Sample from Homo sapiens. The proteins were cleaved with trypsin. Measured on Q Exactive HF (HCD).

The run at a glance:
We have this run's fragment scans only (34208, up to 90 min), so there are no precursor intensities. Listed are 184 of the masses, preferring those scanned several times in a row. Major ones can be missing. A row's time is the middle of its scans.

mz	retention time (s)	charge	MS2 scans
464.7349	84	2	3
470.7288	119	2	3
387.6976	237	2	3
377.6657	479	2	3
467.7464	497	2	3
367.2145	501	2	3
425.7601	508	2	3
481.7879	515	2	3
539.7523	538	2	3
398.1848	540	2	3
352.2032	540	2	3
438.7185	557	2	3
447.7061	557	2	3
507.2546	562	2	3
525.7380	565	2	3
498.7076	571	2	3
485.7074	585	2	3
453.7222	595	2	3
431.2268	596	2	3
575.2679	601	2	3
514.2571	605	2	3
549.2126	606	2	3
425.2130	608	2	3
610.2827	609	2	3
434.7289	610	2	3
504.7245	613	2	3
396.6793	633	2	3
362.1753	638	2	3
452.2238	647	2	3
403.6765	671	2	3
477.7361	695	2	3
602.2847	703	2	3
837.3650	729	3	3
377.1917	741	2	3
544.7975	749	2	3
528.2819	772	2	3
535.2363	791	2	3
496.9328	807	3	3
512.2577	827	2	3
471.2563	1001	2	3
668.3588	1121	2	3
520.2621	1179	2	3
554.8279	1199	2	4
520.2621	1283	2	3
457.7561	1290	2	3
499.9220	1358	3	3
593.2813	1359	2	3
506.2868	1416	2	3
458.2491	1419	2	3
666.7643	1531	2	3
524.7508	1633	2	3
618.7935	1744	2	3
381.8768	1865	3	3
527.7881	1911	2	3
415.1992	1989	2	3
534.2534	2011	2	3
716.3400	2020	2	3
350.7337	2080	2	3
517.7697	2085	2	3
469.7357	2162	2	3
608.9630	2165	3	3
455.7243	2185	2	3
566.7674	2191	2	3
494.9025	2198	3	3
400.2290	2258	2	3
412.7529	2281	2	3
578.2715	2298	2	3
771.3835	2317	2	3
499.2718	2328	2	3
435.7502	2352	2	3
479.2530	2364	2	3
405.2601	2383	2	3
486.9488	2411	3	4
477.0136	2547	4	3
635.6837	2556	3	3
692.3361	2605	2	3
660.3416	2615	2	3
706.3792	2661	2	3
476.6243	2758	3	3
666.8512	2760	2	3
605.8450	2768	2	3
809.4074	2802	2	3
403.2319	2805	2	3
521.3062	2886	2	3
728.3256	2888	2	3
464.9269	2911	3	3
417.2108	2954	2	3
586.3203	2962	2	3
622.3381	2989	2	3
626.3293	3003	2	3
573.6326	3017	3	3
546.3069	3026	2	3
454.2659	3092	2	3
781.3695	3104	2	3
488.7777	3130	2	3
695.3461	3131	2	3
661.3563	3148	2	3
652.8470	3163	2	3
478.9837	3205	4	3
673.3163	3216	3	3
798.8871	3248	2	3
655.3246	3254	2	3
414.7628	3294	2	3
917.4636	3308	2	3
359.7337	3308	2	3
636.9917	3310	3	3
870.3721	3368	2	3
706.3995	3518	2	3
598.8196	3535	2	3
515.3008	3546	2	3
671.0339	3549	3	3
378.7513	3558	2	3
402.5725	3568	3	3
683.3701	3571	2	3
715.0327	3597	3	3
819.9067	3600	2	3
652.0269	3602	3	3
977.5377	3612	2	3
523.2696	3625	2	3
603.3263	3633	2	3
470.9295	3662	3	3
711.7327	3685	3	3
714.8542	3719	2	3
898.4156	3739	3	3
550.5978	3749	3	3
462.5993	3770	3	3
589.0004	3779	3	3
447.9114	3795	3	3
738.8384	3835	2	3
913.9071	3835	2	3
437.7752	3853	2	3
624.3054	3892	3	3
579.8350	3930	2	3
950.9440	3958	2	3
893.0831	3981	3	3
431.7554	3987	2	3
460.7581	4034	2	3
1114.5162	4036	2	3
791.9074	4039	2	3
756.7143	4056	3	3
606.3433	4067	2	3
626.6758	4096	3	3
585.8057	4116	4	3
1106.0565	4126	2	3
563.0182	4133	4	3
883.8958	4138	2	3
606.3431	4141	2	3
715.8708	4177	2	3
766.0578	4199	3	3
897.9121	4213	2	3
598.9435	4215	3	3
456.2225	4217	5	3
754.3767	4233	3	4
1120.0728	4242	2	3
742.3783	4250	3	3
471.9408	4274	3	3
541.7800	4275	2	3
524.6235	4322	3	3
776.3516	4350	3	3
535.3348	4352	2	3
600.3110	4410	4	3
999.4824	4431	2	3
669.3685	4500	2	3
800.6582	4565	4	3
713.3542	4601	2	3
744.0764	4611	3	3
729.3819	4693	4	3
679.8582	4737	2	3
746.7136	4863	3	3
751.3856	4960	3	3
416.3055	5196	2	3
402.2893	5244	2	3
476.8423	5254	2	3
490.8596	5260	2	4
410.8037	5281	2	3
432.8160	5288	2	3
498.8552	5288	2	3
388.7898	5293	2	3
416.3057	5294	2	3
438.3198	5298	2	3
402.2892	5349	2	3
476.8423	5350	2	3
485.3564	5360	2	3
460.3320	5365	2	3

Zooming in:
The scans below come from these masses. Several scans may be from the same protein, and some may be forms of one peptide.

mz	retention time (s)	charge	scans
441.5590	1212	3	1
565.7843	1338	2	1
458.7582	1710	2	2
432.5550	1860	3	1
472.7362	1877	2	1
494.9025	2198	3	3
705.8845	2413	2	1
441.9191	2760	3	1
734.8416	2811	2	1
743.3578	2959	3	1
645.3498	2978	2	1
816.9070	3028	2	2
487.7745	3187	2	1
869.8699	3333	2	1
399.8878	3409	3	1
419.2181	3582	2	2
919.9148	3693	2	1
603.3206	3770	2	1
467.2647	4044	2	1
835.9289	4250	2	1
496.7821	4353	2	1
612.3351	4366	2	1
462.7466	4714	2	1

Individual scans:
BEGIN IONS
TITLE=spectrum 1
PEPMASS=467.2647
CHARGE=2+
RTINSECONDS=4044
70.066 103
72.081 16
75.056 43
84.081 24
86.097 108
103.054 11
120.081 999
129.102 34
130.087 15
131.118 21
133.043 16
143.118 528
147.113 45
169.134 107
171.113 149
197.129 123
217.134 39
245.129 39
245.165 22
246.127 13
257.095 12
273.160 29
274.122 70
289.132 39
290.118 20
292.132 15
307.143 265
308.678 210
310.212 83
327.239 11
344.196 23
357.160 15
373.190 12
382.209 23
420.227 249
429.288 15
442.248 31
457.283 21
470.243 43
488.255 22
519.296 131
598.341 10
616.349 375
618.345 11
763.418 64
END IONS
Match: GIFPVLC[Carbamidomethyl]K - 0.99
Protein: Pyruvate kinase PKM (PKM, P14618)
Fragment assignments: y1 147.113 | y2 307.143 | y3 420.227 | y4 519.296 | y5 616.349 | y5++ 308.678 | y6 763.418 | y6++ 382.209 | b2 171.113 | y1-H2O 129.102 | y1-NH3 130.087 | y2-H2O 289.132 | y2-NH3 290.118 | a2 143.118 | internal-PV-CO 169.134 | internal-PV 197.129 | internal-FP-CO 217.134 | internal-FP 245.129 | internal-LC[Carbamidomethyl]-CO 246.127 | internal-LC[Carbamidomethyl] 274.122 | internal-PVL 310.212 | internal-FPV 344.196 | internal-VLC[Carbamidomethyl] 373.190 | internal-IFPV 457.283 | internal-PVLC[Carbamidomethyl] 470.243 | imm P 70.066 | imm V 72.081 | imm K-NH3 84.081 | imm L/I 86.097 | imm F 120.081 | imm C(cam) 133.043

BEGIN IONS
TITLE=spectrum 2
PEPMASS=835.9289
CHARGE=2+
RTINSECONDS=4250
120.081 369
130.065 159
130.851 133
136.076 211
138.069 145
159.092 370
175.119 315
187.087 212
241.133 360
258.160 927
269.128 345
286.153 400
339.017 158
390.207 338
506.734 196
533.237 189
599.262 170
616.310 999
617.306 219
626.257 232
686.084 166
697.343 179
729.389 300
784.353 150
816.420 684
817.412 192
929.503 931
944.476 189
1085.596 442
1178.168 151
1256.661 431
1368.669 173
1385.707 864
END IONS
Match: WVEGNGVLSLPEGTGR - 0.99
Protein: Polyunsaturated fatty acid lipoxygenase ALOX15 (ALOX15, P16050)
Fragment assignments: y1 175.119 | y4 390.207 | y6 616.310 | y7 729.389 | y8 816.420 | y9 929.503 | y11 1085.596 | y13 1256.661 | y14 1385.707 | b2 286.153 | y14-NH3 1368.669 | b6-NH3 626.257 | a2 258.160 | imm W 159.092

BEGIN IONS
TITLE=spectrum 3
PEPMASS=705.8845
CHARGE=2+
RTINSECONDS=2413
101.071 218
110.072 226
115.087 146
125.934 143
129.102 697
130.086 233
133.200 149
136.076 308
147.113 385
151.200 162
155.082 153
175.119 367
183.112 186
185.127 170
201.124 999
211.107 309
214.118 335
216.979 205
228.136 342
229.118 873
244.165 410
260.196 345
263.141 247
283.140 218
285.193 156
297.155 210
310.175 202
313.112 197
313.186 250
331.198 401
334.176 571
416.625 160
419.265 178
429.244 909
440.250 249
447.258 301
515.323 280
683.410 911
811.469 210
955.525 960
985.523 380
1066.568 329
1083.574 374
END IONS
Match: EVVQGSGAPAALSPK - 0.99
Protein: Beta/gamma crystallin domain-containing protein 2 (CRYBG2, Q8N1P7)
Fragment assignments: y1 147.113 | y2 244.165 | y3 331.198 | y5 515.323 | y7 683.410 | y9 811.469 | y11 955.525 | y12 1083.574 | b2 229.118 | y1-H2O 129.102 | y1-NH3 130.086 | y3-H2O 313.186 | y12-NH3 1066.568 | b2-H2O 211.107 | b3-H2O 310.175 | a2 201.124 | internal-VQ 228.136 | internal-GAPA 297.155 | internal-PAALS 440.250 | imm Q 101.071

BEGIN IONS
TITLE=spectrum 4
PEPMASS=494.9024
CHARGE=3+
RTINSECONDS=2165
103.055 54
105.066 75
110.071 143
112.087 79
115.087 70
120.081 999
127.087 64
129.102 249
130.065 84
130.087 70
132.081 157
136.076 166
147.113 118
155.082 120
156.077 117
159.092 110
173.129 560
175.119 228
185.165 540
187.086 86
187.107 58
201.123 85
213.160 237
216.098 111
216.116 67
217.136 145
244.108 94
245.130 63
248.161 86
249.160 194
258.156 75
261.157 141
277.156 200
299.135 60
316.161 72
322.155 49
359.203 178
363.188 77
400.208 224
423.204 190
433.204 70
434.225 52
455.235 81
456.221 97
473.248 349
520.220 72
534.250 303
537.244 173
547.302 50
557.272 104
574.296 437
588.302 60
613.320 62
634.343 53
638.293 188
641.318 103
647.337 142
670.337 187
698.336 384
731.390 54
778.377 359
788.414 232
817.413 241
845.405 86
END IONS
Match: GWRPGSGFTNTM[Oxidation]R - 0.99
Protein: Pyruvate kinase PKM (PKM, P14618)
Fragment assignments: y1 175.119 | y2 322.155 | y3 423.204 | y4 537.244 | y5 638.293 | b2 244.108 | b3 400.208 | b6 641.318 | b7 698.336 | b8 845.405 | y2-CH4SO 258.156 | y3-CH4SO 359.203 | y4-CH4SO 473.248 | y4-NH3 520.220 | y5-CH4SO 574.296 | a2 216.116 | a6 613.320 | a7 670.337 | a8 817.413 | internal-PGSG 299.135 | imm R-NH3 112.087 | imm F 120.081 | imm W 159.092

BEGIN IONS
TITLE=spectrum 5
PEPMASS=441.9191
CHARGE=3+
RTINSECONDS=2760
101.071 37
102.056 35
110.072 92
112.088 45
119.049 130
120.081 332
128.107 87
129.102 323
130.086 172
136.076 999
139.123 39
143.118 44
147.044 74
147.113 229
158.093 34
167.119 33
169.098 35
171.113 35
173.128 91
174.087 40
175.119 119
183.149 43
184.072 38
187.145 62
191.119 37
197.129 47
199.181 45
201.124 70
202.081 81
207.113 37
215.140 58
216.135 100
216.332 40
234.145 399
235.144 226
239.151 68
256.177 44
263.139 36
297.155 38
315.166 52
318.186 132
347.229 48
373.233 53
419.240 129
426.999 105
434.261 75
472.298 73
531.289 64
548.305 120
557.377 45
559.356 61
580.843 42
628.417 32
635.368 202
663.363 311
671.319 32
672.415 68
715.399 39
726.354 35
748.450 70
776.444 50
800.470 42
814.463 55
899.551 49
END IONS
Match: YVRPFLNSISK - 0.99
Protein: 26S proteasome non-ATPase regulatory subunit 11 (PSMD11, O00231)
Fragment assignments: y1 147.113 | y2 234.145 | y3 347.229 | y4 434.261 | y5 548.305 | y10++ 580.843 | b2 263.139 | b3 419.240 | b5 663.363 | b6 776.444 | y1-H2O 129.102 | y1-NH3 130.086 | y2-H2O 216.135 | a2 235.144 | a5 635.368 | a6 748.450 | internal-SI-CO 173.128 | internal-NS-CO 174.087 | internal-NS-H2O 184.072 | internal-SI 201.124 | internal-NS 202.081 | internal-VR 256.177 | internal-LNS-H2O 297.155 | internal-LNS 315.166 | imm R-NH3 112.088 | imm F 120.081 | imm Y 136.076

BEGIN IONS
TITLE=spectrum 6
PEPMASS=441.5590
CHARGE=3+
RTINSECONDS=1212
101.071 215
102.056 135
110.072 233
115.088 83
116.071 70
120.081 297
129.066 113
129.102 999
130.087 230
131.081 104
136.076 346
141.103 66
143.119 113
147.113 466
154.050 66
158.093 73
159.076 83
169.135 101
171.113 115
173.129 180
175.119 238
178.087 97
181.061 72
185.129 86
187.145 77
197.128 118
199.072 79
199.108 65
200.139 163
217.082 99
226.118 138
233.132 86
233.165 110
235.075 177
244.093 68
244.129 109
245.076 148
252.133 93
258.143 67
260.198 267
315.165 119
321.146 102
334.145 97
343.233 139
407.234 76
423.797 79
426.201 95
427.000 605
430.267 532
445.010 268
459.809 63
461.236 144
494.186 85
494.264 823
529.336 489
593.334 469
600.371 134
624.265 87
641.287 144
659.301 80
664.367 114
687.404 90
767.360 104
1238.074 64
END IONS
Match: AKDEQSAVSM[Oxidation]LK - 0.99
Protein: Spectrin beta chain, non-erythrocytic 1 (SPTBN1, Q01082)
Fragment assignments: y1 147.113 | y2 260.198 | y3 407.234 | y4 494.264 | y5 593.334 | y6 664.367 | b2 200.139 | b3 315.165 | b6 659.301 | y1-H2O 129.102 | y1-NH3 130.087 | y3-CH4SO 343.233 | y4-CH4SO 430.267 | y5-CH4SO 529.336 | y6-CH4SO 600.371 | y7-CH4SO 687.404 | b4-H2O 426.201 | b6-H2O 641.287 | b6-H2O++ 321.146 | internal-SAV 258.143 | internal-VSM[Oxidation] 334.145 | imm Q 101.071 | imm E 102.056

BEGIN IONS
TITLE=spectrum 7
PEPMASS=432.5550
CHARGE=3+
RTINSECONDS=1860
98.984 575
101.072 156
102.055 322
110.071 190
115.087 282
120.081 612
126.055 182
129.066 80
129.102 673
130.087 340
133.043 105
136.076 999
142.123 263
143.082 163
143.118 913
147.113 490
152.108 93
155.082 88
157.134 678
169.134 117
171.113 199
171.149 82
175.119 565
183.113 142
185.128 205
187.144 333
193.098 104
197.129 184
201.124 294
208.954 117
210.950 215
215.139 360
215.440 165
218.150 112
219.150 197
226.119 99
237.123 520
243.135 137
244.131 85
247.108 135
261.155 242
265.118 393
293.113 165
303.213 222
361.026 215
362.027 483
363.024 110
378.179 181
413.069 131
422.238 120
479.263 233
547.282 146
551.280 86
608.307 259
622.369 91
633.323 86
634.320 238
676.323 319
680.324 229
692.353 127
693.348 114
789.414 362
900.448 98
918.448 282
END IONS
Match: LTYEIEDEKR - 0.99
Protein: Desmoplakin (DSP, P15924)
Fragment assignments: y1 175.119 | y2 303.213 | y2++ 152.108 | y4 547.282 | y5 676.323 | y6 789.414 | y7 918.448 | b2 215.139 | y7-H2O 900.448 | b2-H2O 197.129 | a2 187.144 | imm E 102.055 | imm Y 136.076

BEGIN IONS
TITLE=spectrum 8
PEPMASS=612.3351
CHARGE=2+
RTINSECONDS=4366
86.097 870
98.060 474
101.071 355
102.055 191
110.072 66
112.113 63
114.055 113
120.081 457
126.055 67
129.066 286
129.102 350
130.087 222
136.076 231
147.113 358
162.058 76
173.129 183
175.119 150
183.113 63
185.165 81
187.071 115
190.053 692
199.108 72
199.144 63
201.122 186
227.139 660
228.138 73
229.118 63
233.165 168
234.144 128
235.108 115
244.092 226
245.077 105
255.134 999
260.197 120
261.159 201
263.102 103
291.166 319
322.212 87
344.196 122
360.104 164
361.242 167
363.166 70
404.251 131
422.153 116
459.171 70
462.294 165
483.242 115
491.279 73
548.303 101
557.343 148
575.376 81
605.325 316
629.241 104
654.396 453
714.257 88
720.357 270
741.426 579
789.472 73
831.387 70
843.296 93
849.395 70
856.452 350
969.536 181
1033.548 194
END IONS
Match: [Delta:H(2)C(2)]-LDIDSPPITAR - 0.85
Protein: Pyruvate kinase PKM (PKM, P14618)
Fragment assignments: y1 175.119 | y5 557.343 | y6 654.396 | y7 741.426 | y8 856.452 | y9 969.536 | b2 255.134 | b4 483.242 | a1 112.113 | a2 227.139 | imm L/I 86.097

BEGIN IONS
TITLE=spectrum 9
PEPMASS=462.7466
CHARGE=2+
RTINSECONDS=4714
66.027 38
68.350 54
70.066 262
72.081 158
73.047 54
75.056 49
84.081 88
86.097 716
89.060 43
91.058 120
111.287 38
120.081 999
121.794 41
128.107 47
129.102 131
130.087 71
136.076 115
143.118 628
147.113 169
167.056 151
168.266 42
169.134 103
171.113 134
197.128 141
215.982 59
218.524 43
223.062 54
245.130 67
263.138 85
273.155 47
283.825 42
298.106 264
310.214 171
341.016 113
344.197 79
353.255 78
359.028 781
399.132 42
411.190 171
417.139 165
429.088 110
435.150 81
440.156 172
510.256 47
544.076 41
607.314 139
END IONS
Compared with scan 1, the neutral mass is about 9.04 Da lighter. The peaks in common include that scan's b2 and y1. Moved by the same mass: that scan's y2 to 298.106, y3 to 411.190, y4 to 510.256, y5 to 607.314.
Match: GIFPVLC[Trioxidation]K - 0.90
Protein: Pyruvate kinase PKM (PKM, P14618)
Fragment assignments: y1 147.113 | y2 298.106 | y3 411.190 | y4 510.256 | y5 607.314 | b2 171.113 | y1-H2O 129.102 | y1-NH3 130.087 | a2 143.118 | internal-PV-CO 169.134 | internal-PV 197.128 | internal-FP 245.130 | internal-PVL 310.214 | internal-FPV 344.197 | imm P 70.066 | imm V 72.081 | imm K-NH3 84.081 | imm L/I 86.097 | imm F 120.081

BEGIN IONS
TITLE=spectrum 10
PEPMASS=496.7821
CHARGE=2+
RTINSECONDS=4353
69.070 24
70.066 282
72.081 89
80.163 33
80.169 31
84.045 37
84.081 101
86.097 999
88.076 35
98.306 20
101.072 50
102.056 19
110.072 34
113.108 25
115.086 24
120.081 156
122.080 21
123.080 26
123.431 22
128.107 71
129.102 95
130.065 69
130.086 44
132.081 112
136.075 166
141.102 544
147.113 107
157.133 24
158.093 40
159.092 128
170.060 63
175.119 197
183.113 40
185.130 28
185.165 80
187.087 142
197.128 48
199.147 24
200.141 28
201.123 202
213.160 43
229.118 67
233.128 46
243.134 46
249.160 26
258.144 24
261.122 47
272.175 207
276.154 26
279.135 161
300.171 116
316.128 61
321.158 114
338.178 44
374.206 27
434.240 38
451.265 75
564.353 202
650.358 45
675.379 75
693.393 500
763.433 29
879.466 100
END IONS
Match: LWEIIYR - 0.99
Protein: Polyunsaturated fatty acid lipoxygenase ALOX15 (ALOX15, P16050)
Fragment assignments: y1 175.119 | y2 338.178 | y3 451.265 | y4 564.353 | y5 693.393 | y6 879.466 | b2 300.171 | y1-NH3 158.093 | y2-NH3 321.158 | y3-NH3 434.240 | y5-H2O 675.379 | a2 272.175 | internal-EI 243.134 | internal-WE 316.128 | imm E-H2O 84.045 | imm L/I 86.097 | imm E 102.056 | imm Y 136.075 | imm W 159.092

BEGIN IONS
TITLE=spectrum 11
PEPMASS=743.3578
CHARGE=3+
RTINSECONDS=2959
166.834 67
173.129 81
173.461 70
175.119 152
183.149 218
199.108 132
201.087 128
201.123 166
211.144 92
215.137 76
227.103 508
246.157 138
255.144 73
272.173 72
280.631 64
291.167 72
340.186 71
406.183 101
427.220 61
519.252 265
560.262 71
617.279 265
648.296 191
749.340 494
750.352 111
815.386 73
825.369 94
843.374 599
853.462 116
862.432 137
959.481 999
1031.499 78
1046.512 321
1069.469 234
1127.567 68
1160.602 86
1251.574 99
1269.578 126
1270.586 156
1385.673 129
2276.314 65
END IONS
Match: HGGPGPGGPEPELSPITEGSEAR - 0.99
Protein: RelA-associated inhibitor (PPP1R13L, Q8WUF5)
Fragment assignments: y1 175.119 | y2 246.157 | y5 519.252 | y6 648.296 | y7 749.340 | y8 862.432 | y9 959.481 | y10 1046.512 | y13 1385.673 | b5 406.183 | b7 560.262 | b7++ 280.631 | b8 617.279 | b10 843.374 | b12 1069.469 | b14 1269.578 | b10-H2O 825.369 | b14-H2O 1251.574 | internal-LS-CO 173.129 | internal-PI-CO 183.149 | internal-PE-CO 199.108 | internal-EA 201.087 | internal-LS 201.123 | internal-PI 211.144 | internal-IT 215.137 | internal-PE 227.103 | internal-PEL 340.186 | internal-PELS 427.220 | b14 iso1 1270.586

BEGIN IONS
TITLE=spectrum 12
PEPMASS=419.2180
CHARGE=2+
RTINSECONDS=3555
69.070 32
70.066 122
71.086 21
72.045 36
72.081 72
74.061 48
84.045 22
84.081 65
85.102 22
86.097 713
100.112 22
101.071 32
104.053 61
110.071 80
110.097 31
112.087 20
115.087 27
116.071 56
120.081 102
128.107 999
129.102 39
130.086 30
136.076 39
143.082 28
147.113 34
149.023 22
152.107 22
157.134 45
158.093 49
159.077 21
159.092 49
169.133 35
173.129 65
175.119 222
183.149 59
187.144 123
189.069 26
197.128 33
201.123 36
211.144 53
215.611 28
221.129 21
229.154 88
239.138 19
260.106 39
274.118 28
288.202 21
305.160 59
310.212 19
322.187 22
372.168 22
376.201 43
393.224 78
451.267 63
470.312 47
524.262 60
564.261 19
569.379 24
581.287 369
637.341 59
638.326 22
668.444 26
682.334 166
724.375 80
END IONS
Match: EALMAFR - 0.90
Protein: Zinc finger protein 169 (ZNF169, Q14929)
Fragment assignments: y1 175.119 | y2 322.187 | y3 393.224 | y4 524.262 | y5 637.341 | y1-NH3 158.093 | y2-NH3 305.160 | y3-NH3 376.201 | imm E-H2O 84.045 | imm L/I 86.097 | imm M 104.053 | imm R-NH3 112.087 | imm F 120.081

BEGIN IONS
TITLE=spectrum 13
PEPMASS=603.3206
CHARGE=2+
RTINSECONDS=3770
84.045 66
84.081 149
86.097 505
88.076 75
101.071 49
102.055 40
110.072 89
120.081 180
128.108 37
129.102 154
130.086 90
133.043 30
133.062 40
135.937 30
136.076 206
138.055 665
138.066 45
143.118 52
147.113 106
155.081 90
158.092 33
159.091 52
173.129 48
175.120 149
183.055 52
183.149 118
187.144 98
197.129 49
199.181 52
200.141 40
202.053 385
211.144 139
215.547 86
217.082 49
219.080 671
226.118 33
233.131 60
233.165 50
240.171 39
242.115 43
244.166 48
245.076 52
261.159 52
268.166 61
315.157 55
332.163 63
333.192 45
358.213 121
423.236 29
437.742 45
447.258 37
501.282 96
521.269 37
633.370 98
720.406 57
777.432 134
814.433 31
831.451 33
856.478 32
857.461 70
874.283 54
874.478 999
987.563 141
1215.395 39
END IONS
Match: AM[Oxidation]LPGSPLFTR - 0.99
Protein: RelA-associated inhibitor (PPP1R13L, Q8WUF5)
Fragment assignments: y1 175.120 | y3 423.236 | y5 633.370 | y6 720.406 | y7 777.432 | y8 874.478 | y8++ 437.742 | y9 987.563 | b2 219.080 | b3 332.163 | y1-NH3 158.092 | y8-H2O 856.478 | y8-NH3 857.461 | b2-CH4SO 155.081 | b3-CH4SO 268.166 | internal-LP-CO 183.149 | internal-LP 211.144 | internal-LF-CO 233.165 | internal-PGS 242.115 | internal-LF 261.159 | internal-PLF 358.213 | imm L/I 86.097 | imm F 120.081

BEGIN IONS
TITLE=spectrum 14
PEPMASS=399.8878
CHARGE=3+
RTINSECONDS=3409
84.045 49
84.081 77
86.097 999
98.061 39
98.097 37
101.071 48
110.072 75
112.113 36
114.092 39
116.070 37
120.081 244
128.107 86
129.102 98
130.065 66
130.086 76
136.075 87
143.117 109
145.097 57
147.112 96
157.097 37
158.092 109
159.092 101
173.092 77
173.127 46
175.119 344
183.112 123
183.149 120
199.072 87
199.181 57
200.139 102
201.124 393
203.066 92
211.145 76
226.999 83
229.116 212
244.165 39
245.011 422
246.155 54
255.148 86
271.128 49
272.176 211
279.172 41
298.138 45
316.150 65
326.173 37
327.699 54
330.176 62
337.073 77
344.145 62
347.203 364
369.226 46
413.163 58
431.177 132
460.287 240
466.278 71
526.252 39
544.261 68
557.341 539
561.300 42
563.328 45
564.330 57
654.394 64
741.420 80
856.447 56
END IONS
Against scan 8, this peptide measures about 26.01 Da lighter. Shared peaks include scan 8's y1, y5, y6, y7 and y8. Moved by the same mass: scan 8's b2 to 229.116.
Match: LDIDSPPITAR - 0.99
Protein: Pyruvate kinase PKM (PKM, P14618)
Fragment assignments: y1 175.119 | y2 246.155 | y3 347.203 | y4 460.287 | y5 557.341 | y5++ 279.172 | y6 654.394 | y6++ 327.699 | y7 741.420 | y8 856.447 | b2 229.116 | b5 544.261 | y1-NH3 158.092 | y3-NH3 330.176 | b5-H2O 526.252 | a2 201.124 | internal-TA-CO 145.097 | internal-TA 173.092 | internal-PI-CO 183.149 | internal-DS 203.066 | internal-PI 211.145 | internal-IDS-H2O 298.138 | internal-IDS 316.150 | internal-DID 344.145 | internal-DIDS 431.177 | imm L/I 86.097

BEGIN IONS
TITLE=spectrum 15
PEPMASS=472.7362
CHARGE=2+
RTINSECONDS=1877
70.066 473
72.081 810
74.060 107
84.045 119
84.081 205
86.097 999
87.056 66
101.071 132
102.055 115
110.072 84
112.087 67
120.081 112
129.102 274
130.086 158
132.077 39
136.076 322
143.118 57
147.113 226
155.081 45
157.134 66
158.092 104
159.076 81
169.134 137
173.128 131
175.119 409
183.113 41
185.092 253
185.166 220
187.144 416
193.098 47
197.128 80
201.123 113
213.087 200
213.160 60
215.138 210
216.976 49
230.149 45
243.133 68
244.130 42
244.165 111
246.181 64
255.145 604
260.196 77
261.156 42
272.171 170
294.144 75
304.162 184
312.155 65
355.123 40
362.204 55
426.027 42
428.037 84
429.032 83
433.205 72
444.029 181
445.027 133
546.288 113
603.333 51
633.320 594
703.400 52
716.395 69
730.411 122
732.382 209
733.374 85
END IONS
Match: DPVSIEER - 0.99
Protein: Eukaryotic translation initiation factor 3 subunit B (EIF3B, P55884)
Fragment assignments: y1 175.119 | y2 304.162 | y3 433.205 | y4 546.288 | y5 633.320 | y6 732.382 | b2 213.087 | b3 312.155 | y1-NH3 158.092 | b3-H2O 294.144 | a2 185.092 | internal-PV-CO 169.134 | internal-SI-CO 173.128 | internal-SI-H2O 183.113 | internal-PV 197.128 | internal-SI 201.123 | internal-IE-CO 215.138 | internal-IE 243.133 | imm P 70.066 | imm V 72.081 | imm E-H2O 84.045 | imm L/I 86.097 | imm E 102.055 | imm R-NH3 112.087

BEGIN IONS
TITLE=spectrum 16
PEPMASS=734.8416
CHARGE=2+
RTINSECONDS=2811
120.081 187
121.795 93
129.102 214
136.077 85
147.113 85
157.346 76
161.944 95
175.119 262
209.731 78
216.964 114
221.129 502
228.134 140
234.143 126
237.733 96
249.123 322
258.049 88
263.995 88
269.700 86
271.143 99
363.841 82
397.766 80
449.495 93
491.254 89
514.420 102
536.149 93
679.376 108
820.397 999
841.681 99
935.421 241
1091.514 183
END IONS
Match: TFEGVDPQTTSMR - 0.90
Protein: Rab GDP dissociation inhibitor alpha (GDI1, P31150)
Fragment assignments: y1 175.119 | y7 820.397 | y8 935.421 | y10 1091.514 | b2 249.123 | a2 221.129 | imm F 120.081

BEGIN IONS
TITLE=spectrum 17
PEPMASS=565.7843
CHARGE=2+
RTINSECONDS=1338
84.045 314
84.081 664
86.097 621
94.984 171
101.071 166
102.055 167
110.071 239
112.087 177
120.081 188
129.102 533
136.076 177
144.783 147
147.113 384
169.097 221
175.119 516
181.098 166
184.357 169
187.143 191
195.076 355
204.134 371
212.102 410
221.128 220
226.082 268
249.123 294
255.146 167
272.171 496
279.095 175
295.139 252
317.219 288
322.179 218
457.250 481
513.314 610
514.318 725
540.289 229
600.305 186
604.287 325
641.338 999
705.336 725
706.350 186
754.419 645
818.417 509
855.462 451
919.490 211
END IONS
Match: NPTLTM[Oxidation]GQPR - 0.99
Protein: Tensin-4 (TNS4, Q8IZW8)
Fragment assignments: y1 175.119 | y2 272.171 | y4 457.250 | y5 604.287 | y6 705.336 | y7 818.417 | b2 212.102 | y2-NH3 255.146 | y5-CH4SO 540.289 | y6-CH4SO 641.338 | y7-CH4SO 754.419 | y8-CH4SO 855.462 | b2-NH3 195.076 | b3-H2O 295.139 | imm Q-NH3 84.045 | imm L/I 86.097 | imm Q 101.071 | imm R-NH3 112.087

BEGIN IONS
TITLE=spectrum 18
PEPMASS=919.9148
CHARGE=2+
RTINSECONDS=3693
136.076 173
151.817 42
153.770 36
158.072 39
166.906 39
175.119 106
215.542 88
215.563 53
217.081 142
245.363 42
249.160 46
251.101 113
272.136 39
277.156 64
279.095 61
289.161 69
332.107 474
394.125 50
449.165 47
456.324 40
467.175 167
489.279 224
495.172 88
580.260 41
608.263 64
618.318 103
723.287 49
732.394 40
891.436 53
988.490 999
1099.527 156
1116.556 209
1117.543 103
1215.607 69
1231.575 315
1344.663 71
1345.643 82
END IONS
Match: TDDYLDQPC[Carbamidomethyl]LETVNR - 0.99
Protein: Rab GDP dissociation inhibitor alpha (GDI1, P31150)
Fragment assignments: y1 175.119 | y2 289.161 | y4 489.279 | y5 618.318 | y7 891.436 | y8 988.490 | y9 1116.556 | y10 1231.575 | y11 1344.663 | b2 217.081 | b3 332.107 | b4 495.172 | b5 608.263 | b6 723.287 | y2-NH3 272.136 | y9-NH3 1099.527 | a4 467.175 | a5 580.260 | internal-YL-CO 249.160 | internal-DY-CO 251.101 | internal-YL 277.156 | internal-DY 279.095 | internal-DDY 394.125 | imm Y 136.076

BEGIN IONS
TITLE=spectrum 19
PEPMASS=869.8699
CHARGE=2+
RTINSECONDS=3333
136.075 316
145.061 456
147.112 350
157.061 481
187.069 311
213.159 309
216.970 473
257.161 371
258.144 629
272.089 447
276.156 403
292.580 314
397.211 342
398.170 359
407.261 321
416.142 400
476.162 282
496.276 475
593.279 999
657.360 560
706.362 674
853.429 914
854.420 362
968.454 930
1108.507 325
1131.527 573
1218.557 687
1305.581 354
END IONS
Match: SGSSDSSYDFLSTEEK - 0.99
Protein: Specifically androgen-regulated gene protein (SARG, Q9BW04)
Fragment assignments: y1 147.112 | y2 276.156 | y5 593.279 | y6 706.362 | y7 853.429 | y8 968.454 | y9 1131.527 | y10 1218.557 | y11 1305.581 | b2 145.061 | y2-H2O 258.144 | b5-H2O 416.142 | imm Y 136.075

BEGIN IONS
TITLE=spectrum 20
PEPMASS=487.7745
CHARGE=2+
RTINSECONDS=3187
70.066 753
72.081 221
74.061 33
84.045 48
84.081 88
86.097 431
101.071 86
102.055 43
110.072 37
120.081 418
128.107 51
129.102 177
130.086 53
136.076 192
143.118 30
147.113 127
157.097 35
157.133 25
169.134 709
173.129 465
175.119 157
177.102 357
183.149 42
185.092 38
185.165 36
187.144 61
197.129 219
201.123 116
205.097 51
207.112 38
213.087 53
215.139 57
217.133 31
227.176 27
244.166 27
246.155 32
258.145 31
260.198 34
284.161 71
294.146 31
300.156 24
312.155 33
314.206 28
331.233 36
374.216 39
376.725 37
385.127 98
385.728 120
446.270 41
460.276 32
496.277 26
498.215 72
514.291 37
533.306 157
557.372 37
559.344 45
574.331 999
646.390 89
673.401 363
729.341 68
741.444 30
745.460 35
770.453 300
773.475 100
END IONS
Match: GFPVSLQAR - 0.99
Protein: Polyunsaturated fatty acid lipoxygenase ALOX15 (ALOX15, P16050)
Fragment assignments: y1 175.119 | y2 246.155 | y3 374.216 | y5 574.331 | y6 673.401 | y7 770.453 | y7++ 385.728 | b2 205.097 | y7-H2O++ 376.725 | a2 177.102 | internal-PV-CO 169.134 | internal-SL-CO 173.129 | internal-PV 197.129 | internal-SL 201.123 | internal-PVS 284.161 | imm P 70.066 | imm V 72.081 | imm Q-NH3 84.045 | imm L/I 86.097 | imm Q 101.071 | imm F 120.081

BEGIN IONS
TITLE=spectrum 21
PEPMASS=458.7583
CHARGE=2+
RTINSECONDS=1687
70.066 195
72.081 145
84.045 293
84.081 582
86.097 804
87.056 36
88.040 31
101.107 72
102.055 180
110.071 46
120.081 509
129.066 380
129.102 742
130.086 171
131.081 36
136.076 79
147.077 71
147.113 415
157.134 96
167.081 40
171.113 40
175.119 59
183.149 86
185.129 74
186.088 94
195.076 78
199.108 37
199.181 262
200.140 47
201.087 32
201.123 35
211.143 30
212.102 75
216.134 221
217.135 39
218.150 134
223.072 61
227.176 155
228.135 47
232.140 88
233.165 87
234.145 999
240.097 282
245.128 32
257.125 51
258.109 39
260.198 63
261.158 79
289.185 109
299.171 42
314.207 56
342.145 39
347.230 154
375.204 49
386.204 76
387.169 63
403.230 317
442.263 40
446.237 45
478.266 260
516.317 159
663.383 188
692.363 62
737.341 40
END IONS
Match: EAGKLEAAK - 0.99
Protein: Probable tubulin polyglutamylase TTLL9 (TTLL9, Q3SXZ7)
Fragment assignments: y1 147.113 | y2 218.150 | y3 289.185 | b2 201.087 | b3 258.109 | b4 386.204 | y1-H2O 129.102 | y1-NH3 130.086 | y2-H2O 200.140 | y2-NH3 201.123 | b3-H2O 240.097 | a1 102.055 | internal-KLEA 442.263 | imm E-H2O 84.045 | imm K-NH3 84.081 | imm L/I 86.097 | imm K 101.107

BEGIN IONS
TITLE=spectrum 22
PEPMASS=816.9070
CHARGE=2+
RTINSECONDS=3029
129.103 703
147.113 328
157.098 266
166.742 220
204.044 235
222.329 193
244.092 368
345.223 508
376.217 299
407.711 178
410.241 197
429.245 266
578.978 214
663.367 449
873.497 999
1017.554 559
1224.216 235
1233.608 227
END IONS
Match: GVQDSEGSPISSLTQK - 0.90
Protein: Beta/gamma crystallin domain-containing protein 2 (CRYBG2, Q8N1P7)
Fragment assignments: y1 147.113 | y3 376.217 | y6 663.367 | y8 873.497 | y10 1017.554 | y12 1233.608 | b2 157.098 | a2 129.103 | internal-QD 244.092

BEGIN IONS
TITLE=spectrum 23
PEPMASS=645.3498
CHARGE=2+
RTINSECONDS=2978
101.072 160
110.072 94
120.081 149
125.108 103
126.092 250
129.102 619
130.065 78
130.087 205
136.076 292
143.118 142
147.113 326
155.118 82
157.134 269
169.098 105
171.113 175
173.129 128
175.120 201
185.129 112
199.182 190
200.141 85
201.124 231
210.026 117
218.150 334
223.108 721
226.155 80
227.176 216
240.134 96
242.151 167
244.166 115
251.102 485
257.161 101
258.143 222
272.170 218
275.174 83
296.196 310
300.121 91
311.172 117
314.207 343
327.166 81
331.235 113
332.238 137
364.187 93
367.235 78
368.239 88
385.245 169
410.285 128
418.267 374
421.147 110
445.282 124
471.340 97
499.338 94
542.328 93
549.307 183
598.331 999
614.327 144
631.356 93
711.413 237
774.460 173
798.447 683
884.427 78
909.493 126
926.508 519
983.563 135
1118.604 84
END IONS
Match: SYIQSLPQTPR - 0.90
Protein: Mitogen-activated protein kinase 13 (MAPK13, O15264)
Fragment assignments: y1 175.120 | y2 272.170 | y5 598.331 | y6 711.413 | y7 798.447 | y8 926.508 | b2 251.102 | b3 364.187 | a2 223.108 | internal-PQT 327.166 | imm Q 101.072 | imm Y 136.076

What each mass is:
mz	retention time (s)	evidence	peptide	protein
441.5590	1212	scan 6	AKDEQSAVSM[Oxidation]LK	SPTBN1
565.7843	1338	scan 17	NPTLTM[Oxidation]GQPR	TNS4
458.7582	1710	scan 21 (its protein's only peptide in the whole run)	EAGKLEAAK	TTLL9 (rests on one peptide)
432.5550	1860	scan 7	LTYEIEDEKR	DSP
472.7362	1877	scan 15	DPVSIEER	EIF3B
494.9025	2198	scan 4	GWRPGSGFTNTM[Oxidation]R	PKM
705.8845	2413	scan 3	EVVQGSGAPAALSPK	CRYBG2
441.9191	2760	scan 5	YVRPFLNSISK	PSMD11
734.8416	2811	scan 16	TFEGVDPQTTSMR	GDI1
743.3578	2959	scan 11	HGGPGPGGPEPELSPITEGSEAR	PPP1R13L
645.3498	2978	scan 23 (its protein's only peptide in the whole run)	SYIQSLPQTPR	MAPK13 (rests on one peptide)
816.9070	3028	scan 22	GVQDSEGSPISSLTQK	CRYBG2
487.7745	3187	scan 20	GFPVSLQAR	ALOX15
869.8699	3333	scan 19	SGSSDSSYDFLSTEEK	SARG
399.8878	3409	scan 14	LDIDSPPITAR	PKM
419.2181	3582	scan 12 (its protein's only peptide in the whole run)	EALMAFR	ZNF169 (rests on one peptide)
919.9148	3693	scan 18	TDDYLDQPC[Carbamidomethyl]LETVNR	GDI1
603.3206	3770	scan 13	AM[Oxidation]LPGSPLFTR	PPP1R13L
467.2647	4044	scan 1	GIFPVLC[Carbamidomethyl]K	PKM
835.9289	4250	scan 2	WVEGNGVLSLPEGTGR	ALOX15
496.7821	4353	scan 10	LWEIIYR	ALOX15
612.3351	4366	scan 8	[Delta:H(2)C(2)]-LDIDSPPITAR	PKM
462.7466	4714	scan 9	GIFPVLC[Trioxidation]K	PKM

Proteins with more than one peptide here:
- Scans 1, 4, 8, 9 and 14: 3 peptides of Pyruvate kinase PKM (PKM, P14618). These scans cover residues 33-43, 468-475 and 514-526 of its 531 residues.
- Scans 2, 10 and 20: 3 peptides of Polyunsaturated fatty acid lipoxygenase ALOX15 (ALOX15, P16050). These scans cover residues 99-114, 467-473 and 514-522 of its 662 residues.
- Scans 3 and 22: 2 peptides of Beta/gamma crystallin domain-containing protein 2 (CRYBG2, Q8N1P7). These scans cover residues 615-629 and 681-696 of its 1661 residues.
- Scans 11 and 13: 2 peptides of RelA-associated inhibitor (PPP1R13L, Q8WUF5). These scans cover residues 390-400 and 554-576 of its 828 residues.
- Scans 16 and 18: 2 peptides of Rab GDP dissociation inhibitor alpha (GDI1, P31150). These scans cover residues 157-169 and 194-208 of its 447 residues.